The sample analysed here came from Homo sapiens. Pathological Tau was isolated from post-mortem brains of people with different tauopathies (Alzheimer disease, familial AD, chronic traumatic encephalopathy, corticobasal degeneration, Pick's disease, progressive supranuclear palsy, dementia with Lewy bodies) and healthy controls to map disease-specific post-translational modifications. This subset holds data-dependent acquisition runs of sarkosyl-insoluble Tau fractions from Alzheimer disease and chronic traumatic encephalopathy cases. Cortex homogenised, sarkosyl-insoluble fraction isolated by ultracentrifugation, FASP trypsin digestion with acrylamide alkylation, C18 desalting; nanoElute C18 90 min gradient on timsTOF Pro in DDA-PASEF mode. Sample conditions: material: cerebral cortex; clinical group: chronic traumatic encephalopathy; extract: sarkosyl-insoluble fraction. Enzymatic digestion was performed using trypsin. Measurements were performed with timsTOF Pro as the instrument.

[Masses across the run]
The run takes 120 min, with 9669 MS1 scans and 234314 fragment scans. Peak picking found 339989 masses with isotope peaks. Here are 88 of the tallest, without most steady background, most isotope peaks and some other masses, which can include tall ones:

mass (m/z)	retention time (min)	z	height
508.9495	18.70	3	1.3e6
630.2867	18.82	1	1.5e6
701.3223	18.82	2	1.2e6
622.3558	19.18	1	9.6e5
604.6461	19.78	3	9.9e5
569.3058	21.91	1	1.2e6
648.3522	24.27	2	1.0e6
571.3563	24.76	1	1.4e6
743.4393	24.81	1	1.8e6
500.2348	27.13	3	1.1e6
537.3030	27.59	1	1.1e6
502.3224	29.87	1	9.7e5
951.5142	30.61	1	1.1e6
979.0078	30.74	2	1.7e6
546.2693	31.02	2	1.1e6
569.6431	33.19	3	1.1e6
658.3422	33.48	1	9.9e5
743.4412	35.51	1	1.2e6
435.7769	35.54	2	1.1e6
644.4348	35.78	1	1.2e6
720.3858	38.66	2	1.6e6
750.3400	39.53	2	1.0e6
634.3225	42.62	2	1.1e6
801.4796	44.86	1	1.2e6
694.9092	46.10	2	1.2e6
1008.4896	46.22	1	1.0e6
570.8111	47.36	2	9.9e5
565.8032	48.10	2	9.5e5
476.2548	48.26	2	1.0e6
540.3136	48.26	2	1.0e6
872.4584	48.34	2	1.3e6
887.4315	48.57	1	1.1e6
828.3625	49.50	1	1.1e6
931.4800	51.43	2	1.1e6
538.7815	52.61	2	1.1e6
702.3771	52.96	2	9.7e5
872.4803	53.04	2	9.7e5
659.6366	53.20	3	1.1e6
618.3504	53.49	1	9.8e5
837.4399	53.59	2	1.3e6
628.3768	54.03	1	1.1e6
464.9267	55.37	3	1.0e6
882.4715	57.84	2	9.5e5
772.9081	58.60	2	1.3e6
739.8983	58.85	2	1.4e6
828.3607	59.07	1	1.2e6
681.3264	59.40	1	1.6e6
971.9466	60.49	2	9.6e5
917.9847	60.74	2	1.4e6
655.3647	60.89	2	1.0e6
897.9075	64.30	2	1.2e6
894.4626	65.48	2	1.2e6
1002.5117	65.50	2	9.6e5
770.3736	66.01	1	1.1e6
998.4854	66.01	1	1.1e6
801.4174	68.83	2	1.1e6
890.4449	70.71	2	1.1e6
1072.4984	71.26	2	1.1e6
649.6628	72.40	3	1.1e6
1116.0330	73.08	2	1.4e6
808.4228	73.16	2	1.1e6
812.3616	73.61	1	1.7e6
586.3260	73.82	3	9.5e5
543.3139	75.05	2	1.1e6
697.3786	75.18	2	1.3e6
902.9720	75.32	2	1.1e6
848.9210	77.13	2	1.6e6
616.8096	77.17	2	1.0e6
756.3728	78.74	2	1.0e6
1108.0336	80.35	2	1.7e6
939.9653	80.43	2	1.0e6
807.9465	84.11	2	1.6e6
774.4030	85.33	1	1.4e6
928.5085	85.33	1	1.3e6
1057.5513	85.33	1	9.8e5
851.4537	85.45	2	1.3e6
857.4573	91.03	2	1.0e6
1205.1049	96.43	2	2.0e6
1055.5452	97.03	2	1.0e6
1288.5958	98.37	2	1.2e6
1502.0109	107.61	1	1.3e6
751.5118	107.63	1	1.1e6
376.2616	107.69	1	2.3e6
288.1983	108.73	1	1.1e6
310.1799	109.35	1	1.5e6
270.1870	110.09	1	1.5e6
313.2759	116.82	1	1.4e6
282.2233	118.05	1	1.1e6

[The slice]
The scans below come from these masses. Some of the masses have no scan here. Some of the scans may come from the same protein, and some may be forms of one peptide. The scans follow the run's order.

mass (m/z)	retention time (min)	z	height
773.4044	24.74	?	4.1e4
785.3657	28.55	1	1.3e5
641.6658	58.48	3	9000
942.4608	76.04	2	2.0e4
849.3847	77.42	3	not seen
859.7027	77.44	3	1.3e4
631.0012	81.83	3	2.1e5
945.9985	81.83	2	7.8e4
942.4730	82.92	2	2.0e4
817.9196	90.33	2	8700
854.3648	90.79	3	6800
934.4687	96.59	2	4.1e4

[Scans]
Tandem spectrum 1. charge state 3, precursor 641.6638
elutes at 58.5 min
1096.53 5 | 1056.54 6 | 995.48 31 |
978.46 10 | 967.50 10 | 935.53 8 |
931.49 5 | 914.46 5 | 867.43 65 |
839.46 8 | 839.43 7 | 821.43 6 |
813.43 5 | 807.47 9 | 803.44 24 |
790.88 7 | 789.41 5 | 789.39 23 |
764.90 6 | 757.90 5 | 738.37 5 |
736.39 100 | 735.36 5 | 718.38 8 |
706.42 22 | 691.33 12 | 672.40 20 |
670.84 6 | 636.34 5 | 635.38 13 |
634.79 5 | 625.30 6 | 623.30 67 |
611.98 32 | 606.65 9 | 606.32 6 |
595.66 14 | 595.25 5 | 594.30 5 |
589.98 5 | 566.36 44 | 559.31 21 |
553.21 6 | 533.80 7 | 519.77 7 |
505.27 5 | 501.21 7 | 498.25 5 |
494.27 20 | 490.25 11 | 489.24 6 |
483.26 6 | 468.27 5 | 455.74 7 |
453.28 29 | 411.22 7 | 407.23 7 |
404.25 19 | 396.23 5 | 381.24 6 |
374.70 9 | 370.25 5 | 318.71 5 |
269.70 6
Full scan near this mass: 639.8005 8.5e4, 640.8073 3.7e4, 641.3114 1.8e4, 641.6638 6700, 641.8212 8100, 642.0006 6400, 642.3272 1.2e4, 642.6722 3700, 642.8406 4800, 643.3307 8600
Shortlist: none found

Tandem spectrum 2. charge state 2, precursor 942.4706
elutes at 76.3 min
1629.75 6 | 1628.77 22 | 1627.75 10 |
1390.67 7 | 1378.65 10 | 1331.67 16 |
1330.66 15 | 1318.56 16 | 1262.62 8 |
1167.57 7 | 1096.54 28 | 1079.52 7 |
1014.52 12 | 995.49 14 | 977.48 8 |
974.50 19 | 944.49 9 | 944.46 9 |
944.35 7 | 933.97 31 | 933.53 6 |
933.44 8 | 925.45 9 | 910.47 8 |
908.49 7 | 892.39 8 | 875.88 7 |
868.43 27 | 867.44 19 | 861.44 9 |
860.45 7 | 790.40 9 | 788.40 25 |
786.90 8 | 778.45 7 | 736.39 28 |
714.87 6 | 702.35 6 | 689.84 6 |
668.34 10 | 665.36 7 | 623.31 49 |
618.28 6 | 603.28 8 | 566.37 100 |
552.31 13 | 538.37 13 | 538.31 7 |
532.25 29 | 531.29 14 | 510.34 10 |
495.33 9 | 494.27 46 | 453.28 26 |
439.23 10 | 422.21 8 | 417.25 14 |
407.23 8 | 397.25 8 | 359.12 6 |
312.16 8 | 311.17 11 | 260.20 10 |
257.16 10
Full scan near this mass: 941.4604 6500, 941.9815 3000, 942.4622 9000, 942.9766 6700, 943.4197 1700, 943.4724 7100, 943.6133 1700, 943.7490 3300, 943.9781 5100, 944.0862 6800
Shortlist:
#1 AGKPVIC(+47.98)ATQMLESM(+15.99)IK 90%
Peak annotations:
- b3, 257.16
- y2, 260.20
- y3, 407.23
- b5, 453.28
- y4, 494.27
- internal-PVIC(+47.98)A, 532.25
- a6, 538.37
- b6, 566.37
- y5, 623.31
- y6, 736.39
- b8, 788.40
- y7, 867.44
- precursor-CH4SO 2+, 910.47
- precursor-NH3 2+, 933.97
- y8-H2O, 977.48
- y8, 995.49
- y9-NH3, 1079.52
- y9, 1096.54
- y10, 1167.57
- y11, 1318.56
- b13, 1390.67
- y14, 1627.75

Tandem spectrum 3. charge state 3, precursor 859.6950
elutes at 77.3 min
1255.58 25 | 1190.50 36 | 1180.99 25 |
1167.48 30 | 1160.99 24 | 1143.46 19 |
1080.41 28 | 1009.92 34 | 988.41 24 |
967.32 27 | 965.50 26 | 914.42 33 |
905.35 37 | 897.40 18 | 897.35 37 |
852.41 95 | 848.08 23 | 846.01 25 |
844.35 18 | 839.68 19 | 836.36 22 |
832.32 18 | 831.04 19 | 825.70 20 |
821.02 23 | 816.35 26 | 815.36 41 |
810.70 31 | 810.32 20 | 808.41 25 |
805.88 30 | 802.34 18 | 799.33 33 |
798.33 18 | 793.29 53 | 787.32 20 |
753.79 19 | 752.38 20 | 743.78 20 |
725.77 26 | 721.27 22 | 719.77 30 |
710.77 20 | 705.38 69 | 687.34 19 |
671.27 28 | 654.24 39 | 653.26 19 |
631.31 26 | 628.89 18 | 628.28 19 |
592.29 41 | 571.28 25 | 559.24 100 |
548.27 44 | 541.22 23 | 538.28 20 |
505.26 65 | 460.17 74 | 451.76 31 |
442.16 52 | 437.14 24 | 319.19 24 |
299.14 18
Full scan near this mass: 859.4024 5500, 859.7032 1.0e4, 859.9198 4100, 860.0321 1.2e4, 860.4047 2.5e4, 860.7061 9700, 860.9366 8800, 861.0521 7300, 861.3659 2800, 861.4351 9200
Shortlist:
#1 AEGSDVANAVLDGADC(+71.04)IM(+15.99)LSGETAK with an iron(III) ion in place of three protons (+52.911 Da) (unlocalised) 40%
Peak annotations:
- y3, 319.19
- b5-H2O, 442.16
- b5, 460.17
- y5, 505.26
- b6-H2O, 541.22
- b6, 559.24
- y6, 592.29
- y11 2+, 654.24
- y7, 705.38
- b9-NH3, 798.33
- b9, 815.36
- y15 2+, 832.32
- y8, 852.41
- b10-NH3, 897.40
- b10, 914.42
- y9, 965.50
- y19 2+, 1009.92

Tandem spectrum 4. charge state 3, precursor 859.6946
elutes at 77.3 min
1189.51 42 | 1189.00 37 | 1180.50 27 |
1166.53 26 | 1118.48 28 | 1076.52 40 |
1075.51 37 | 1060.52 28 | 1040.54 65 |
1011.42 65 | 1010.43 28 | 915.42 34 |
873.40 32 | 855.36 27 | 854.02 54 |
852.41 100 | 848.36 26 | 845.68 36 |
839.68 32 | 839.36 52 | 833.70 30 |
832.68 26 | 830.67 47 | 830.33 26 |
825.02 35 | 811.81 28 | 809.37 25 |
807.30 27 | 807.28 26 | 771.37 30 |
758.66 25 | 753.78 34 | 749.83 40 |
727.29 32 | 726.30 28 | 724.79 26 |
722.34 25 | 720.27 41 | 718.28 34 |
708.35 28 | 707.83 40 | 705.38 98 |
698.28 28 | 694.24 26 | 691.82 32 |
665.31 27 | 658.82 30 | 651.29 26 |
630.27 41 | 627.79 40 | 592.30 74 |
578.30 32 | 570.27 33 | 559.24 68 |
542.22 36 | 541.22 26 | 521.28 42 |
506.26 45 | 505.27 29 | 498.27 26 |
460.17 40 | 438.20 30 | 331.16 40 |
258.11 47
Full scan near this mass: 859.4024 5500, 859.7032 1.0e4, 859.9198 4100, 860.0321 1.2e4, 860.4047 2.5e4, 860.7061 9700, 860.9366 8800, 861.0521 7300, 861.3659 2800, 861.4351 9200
Shortlist:
#1 AEGSDVANAVLDGADC(+71.04)IM(+15.99)LSGETAK + an iron(III) ion in place of three protons (+52.911 Da) (site open) 90%
Peak annotations:
- b3, 258.11
- b5, 460.17
- y5, 505.27
- b6-H2O, 541.22
- b6, 559.24
- y10 2+, 570.27
- y6, 592.30
- y11 2+, 627.79
- b7, 630.27
- y13 2+, 691.82
- y7, 705.38
- b8-H2O, 726.30
- b8-NH3, 727.29
- y8, 852.41
- precursor-NH3 3+, 854.02
- y23-NH3 2+, 1180.50
- y23 2+, 1189.00

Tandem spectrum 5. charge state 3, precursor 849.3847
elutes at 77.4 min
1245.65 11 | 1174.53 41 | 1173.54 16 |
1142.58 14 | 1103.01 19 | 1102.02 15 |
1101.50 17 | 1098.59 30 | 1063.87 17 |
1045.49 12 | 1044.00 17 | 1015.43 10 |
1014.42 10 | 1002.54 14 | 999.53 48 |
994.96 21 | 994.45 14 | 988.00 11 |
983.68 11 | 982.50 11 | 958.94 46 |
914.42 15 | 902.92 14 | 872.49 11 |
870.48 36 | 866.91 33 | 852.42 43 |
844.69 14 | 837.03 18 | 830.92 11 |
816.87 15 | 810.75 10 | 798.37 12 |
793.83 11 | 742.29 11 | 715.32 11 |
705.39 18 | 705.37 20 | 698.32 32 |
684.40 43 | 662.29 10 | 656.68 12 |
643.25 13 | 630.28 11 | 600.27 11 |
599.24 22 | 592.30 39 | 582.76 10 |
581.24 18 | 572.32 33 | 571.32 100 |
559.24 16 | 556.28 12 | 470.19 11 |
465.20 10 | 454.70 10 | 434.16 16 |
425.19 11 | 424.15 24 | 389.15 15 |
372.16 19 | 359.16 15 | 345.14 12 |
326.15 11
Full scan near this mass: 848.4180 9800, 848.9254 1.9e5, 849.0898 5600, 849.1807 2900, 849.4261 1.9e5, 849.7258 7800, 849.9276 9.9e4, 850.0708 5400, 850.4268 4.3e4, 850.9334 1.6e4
Shortlist:
#1 AEGSDVANAVLDGADC(+71.04)IM(+15.99)LSGETAK + a sodium ion in place of a proton (+21.982 Da) (site open) 40%
Peak annotations:
- b4, 345.14
- internal-GSDV, 359.16
- b6, 559.24
- y6, 592.30
- b7, 630.28
- y7, 705.37
- y15 2+, 816.87
- y8, 852.42
- b10, 914.42
- y18 2+, 958.94
- y19 2+, 994.45
- y19 2+ isotope, 994.96
- y20 2+, 1044.00
- y21 2+, 1101.50
- y23 2+, 1173.54

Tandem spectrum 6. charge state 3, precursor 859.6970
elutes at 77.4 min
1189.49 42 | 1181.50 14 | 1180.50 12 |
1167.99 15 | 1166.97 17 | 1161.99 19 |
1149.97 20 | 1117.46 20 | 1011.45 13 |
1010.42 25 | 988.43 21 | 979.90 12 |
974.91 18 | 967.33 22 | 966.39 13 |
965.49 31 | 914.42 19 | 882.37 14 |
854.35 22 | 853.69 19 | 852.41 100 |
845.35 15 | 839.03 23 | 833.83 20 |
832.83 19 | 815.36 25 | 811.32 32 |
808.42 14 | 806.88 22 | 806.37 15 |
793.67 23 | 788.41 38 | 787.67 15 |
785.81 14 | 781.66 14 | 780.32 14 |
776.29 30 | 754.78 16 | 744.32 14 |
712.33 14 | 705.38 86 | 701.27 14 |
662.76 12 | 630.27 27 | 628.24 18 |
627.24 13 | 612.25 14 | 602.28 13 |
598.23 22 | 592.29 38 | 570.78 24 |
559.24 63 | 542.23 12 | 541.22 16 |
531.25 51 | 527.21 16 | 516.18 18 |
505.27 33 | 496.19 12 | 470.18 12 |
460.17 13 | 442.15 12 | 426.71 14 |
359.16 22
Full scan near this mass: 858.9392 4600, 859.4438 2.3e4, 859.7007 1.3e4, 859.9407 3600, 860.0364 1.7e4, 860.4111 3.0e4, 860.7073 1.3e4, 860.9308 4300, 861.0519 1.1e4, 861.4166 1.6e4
Shortlist:
#1 AEGSDVANAVLDGADC(+71.04)IM(+15.99)LSGETAK with an iron(III) ion in place of three protons (+52.911 Da); the site is not settled 40%
Peak annotations:
- y8 2+, 426.71
- b5-H2O, 442.15
- b5, 460.17
- y5, 505.27
- b6-H2O, 541.22
- b6, 559.24
- y6, 592.29
- a7, 602.28
- b7-H2O, 612.25
- b7, 630.27
- y7, 705.38
- b8, 744.32
- y8-CH4SO, 788.41
- b9, 815.36
- y8, 852.41
- precursor-H2O 3+, 853.69
- b10, 914.42
- y9, 965.49
- y23-NH3 2+, 1180.50

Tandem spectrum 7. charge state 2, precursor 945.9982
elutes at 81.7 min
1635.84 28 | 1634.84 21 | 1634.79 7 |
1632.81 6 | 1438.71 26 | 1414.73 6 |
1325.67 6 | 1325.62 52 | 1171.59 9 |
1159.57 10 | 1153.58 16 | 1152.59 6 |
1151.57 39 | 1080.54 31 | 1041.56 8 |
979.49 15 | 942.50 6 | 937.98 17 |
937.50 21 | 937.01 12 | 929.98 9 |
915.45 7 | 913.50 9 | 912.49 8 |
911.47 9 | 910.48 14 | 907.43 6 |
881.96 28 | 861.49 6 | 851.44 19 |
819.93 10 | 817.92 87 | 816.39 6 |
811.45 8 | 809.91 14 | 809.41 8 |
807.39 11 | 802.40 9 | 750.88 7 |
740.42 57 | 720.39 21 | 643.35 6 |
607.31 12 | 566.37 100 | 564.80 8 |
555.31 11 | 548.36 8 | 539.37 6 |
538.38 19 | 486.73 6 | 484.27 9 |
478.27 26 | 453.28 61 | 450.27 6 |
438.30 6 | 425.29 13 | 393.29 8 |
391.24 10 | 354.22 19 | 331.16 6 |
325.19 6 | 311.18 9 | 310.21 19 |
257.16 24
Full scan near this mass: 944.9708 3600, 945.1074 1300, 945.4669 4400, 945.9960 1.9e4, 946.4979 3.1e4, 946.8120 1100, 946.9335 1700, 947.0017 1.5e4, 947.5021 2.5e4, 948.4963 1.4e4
Relative to scan 2, this peptide measures about 7.06 Da heavier. Recurring here: scan 2's b3, b5 and b6. Shifted by that mass: that scan's y11 to 1325.62, y14 to 1634.84.
Shortlist:
#1 AGKPVIC(+71.04)ATQMLESMIK 99%
Peak annotations:
- b3, 257.16
- internal-PVI, 310.21
- b4, 354.22
- y3, 391.24
- b5, 453.28
- y4, 478.27
- b6-H2O, 548.36
- b6, 566.37
- y5, 607.31
- y6, 720.39
- b7, 740.42
- b14 2+, 750.88
- b15-H2O 2+, 807.39
- y14-NH3 2+, 809.41
- b8, 811.45
- b15 2+, 816.39
- y14 2+, 817.92
- y7, 851.44
- y15 2+, 881.96
- y16 2+, 910.48
- b9, 912.49
- precursor-H2O 2+, 937.01
- precursor-NH3 2+, 937.50
- y8, 979.49
- y9, 1080.54
- y10, 1151.57
- b11-H2O, 1153.58
- b11, 1171.59
- y11, 1325.62
- y12, 1438.71
- y14, 1634.84
- y14 isotope, 1635.84

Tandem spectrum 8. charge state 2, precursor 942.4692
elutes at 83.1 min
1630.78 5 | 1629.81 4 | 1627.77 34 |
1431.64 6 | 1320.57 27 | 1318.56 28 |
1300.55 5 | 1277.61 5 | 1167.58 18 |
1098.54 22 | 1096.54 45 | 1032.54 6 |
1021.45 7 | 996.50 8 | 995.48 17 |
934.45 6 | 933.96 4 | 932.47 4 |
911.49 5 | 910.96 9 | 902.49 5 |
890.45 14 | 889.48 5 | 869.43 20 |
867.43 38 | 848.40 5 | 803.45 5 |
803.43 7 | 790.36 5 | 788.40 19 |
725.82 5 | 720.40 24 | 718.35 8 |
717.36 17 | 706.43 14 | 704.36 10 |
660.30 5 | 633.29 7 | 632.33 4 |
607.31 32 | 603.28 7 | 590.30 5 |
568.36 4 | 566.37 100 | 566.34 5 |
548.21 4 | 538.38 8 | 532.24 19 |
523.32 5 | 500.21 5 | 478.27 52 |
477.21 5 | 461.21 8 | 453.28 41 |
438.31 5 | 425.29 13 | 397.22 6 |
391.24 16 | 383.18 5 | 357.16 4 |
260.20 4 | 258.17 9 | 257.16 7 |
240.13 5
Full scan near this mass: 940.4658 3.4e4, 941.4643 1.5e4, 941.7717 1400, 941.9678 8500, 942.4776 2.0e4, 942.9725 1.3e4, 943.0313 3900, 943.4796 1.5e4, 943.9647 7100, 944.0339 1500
Same precursor as scan 2, but 7 min later. A modification may sit on another residue here, which would move the fragments between the two sites. Shared peaks include scan 2's b6, b8, y7, y8, y9, y10, y11 and y14.
Shortlist:
#1 AGKPVIC(+47.98)ATQM(+15.99)LESMIK 90%
Peak annotations:
- b3-NH3, 240.13
- b3, 257.16
- y3, 391.24
- internal-KPVI, 438.31
- b5, 453.28
- y4, 478.27
- internal-PVIC(+47.98)A, 532.24
- b6, 566.37
- y5-NH3, 590.30
- y5, 607.31
- internal-PVIC(+47.98)AT, 633.29
- b7, 717.36
- y6, 720.40
- b8, 788.40
- y7-CH4SO, 803.43
- y7, 867.43
- b16 2+, 869.43
- precursor-NH3 2+, 933.96
- y8, 995.48
- y9-CH4SO, 1032.54
- y9, 1096.54
- y10, 1167.58
- b12, 1277.61
- y11-H2O, 1300.55
- y11, 1318.56
- y12, 1431.64
- y14, 1627.77

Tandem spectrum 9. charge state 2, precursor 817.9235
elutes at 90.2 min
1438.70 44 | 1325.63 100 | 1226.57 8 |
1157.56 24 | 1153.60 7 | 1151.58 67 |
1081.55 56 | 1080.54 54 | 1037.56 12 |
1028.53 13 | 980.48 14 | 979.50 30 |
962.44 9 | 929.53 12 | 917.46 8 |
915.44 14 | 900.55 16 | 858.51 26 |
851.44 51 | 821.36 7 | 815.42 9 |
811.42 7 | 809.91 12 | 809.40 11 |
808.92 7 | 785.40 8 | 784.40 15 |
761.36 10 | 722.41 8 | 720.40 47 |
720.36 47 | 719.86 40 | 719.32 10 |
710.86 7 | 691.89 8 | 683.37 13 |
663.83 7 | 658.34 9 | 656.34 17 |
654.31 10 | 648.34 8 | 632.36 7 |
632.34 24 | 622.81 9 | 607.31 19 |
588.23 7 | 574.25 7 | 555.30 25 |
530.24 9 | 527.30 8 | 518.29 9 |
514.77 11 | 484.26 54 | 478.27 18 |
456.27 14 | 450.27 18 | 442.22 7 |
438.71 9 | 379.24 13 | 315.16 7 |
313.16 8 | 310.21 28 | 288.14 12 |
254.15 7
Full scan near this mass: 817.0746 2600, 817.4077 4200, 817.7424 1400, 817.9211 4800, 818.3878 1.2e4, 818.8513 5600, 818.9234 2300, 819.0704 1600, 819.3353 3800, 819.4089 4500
Compared with scan 7, the neutral mass is about 256.15 Da lighter. The peaks in common include scan 7's y5, y6, y7, y8, y9, y10, y11 and y12. Moved by the same mass: scan 7's b6 to 310.21 (b3 here), b7 to 484.26 (b4 here), b8 to 555.30 (b5 here), b9 to 656.34 (b6 here), b11 to 915.44 (b8 here).
Shortlist:
#1 PVIC(+71.04)ATQMLESMIK 99%
Peak annotations:
- internal-IC(+71.04), 288.14
- b3, 310.21
- a4, 456.27
- y4, 478.27
- b4, 484.26
- a5, 527.30
- b5, 555.30
- y5, 607.31
- y11-H2O 2+, 654.31
- b6, 656.34
- y12-H2O 2+, 710.86
- y12 2+, 719.86
- y12 2+ isotope, 720.36
- y6, 720.40
- b7, 784.40
- precursor-H2O 2+, 808.92
- precursor-NH3 2+, 809.40
- y7, 851.44
- b8, 915.44
- y8, 979.50
- b9, 1028.53
- y9, 1080.54
- y9 isotope, 1081.55
- y10, 1151.58
- b10, 1157.56
- y11, 1325.63
- y12, 1438.70

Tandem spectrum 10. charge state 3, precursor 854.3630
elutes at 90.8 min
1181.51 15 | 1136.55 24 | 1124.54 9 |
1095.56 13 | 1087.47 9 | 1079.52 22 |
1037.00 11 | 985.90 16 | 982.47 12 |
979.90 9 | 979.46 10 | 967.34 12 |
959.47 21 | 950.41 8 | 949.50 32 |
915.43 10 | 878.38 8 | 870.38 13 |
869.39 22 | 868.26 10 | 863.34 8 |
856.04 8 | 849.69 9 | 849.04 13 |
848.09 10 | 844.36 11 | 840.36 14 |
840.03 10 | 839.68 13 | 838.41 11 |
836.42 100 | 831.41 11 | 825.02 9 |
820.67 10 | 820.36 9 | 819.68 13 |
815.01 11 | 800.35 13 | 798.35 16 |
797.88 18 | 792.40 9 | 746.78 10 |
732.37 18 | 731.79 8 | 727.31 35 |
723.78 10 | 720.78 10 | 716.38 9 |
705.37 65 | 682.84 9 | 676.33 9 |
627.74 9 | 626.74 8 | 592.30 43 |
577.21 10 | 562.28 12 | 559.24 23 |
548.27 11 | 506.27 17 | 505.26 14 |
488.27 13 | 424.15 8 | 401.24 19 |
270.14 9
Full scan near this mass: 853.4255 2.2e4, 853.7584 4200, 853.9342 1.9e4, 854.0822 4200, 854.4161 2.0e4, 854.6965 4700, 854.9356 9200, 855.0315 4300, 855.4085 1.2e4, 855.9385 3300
Shortlist:
#1 AEGSDVANAVLDGADC(+71.04)IMLSGETAK with an iron(III) ion in place of three protons (+52.911 Da); the site is not settled 40%
Peak annotations:
- y5, 505.26
- y10 2+, 562.28
- y6, 592.30
- y7, 705.37
- y15 2+, 797.88
- y8, 836.42
- y16-H2O 2+, 838.41
- b9, 868.26
- y9, 949.50
- b10, 967.34

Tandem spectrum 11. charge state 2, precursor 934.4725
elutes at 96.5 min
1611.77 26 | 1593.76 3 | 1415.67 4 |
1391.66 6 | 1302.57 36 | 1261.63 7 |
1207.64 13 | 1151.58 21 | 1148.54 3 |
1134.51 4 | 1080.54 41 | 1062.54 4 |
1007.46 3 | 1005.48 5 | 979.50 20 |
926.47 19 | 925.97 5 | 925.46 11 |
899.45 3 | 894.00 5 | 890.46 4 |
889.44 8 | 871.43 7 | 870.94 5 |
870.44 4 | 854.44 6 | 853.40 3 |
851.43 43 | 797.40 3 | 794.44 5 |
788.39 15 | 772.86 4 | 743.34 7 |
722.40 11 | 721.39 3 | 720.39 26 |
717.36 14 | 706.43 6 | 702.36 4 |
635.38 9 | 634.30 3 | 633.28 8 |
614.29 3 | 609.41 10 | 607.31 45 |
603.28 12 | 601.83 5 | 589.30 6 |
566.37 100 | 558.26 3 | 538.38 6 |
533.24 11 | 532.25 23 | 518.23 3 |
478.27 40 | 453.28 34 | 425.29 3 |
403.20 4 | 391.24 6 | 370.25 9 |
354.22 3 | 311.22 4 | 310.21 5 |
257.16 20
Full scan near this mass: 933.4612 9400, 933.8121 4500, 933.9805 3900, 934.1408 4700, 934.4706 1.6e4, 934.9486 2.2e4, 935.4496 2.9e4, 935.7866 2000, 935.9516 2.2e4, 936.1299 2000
Compared with scan 8, this peptide measures about 15.99 Da lighter. The peaks in common include that scan's b5, b6, b7, b8, y3, y4, y5 and y6. Moved by the same mass: scan 8's b12 to 1261.63, y7 to 851.43, y8 to 979.50, y9 to 1080.54, y10 to 1151.58.
Shortlist:
#1 AGKPVIC(+47.98)ATQMLESMIK 90%
Peak annotations:
- b3, 257.16
- internal-PVI, 310.21
- b4, 354.22
- y3, 391.24
- a5, 425.29
- b5, 453.28
- y4, 478.27
- internal-PVIC(+47.98)A, 532.25
- a6, 538.38
- b6, 566.37
- y5-H2O, 589.30
- y5, 607.31
- b7, 717.36
- y6, 720.39
- b8, 788.39
- y14-H2O 2+, 797.40
- y7, 851.43
- y15 2+, 870.44
- y15 2+ isotope, 870.94
- b9-H2O, 871.43
- b9, 889.44
- precursor-H2O 2+, 925.46
- precursor-NH3 2+, 925.97
- y8, 979.50
- y9-H2O, 1062.54
- y9, 1080.54
- b11, 1148.54
- y10, 1151.58
- b12, 1261.63
- y11, 1302.57
- y12, 1415.67
- y14-H2O, 1593.76
- y14, 1611.77

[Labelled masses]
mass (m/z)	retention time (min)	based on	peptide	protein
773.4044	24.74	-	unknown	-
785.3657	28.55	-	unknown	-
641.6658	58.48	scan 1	unknown	-
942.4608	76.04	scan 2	AGKPVIC(+47.98)ATQMLESM(+15.99)IK	PKM
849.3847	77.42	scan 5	AEGSDVANAVLDGADC(+71.04)IM(+15.99)LSGETAK with a sodium ion in place of a proton (+21.982 Da) (unlocalised) (only a guess)	PKM, if the peptide is right
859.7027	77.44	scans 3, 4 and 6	AEGSDVANAVLDGADC(+71.04)IM(+15.99)LSGETAK with an iron(III) ion in place of three protons (+52.911 Da); the site is not settled	PKM
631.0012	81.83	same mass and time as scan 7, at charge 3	AGKPVIC(+71.04)ATQMLESMIK	PKM
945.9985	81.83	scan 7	AGKPVIC(+71.04)ATQMLESMIK	PKM
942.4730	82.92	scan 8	AGKPVIC(+47.98)ATQM(+15.99)LESMIK	PKM
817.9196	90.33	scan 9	PVIC(+71.04)ATQMLESMIK	PKM
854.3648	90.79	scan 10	AEGSDVANAVLDGADC(+71.04)IMLSGETAK with an iron(III) ion in place of three protons (+52.911 Da); the site is not settled (only a guess)	PKM, if the peptide is right
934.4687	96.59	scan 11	AGKPVIC(+47.98)ATQMLESMIK	PKM

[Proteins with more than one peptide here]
- Scans 2, 4, 7, 8, 9 and 11: 3 peptides of Pyruvate kinase PKM (PKM, P14618). These scans cover residues 320-336 and 343-367 of its 531 residues. Scans 3, 5, 6 and 10 may belong here too.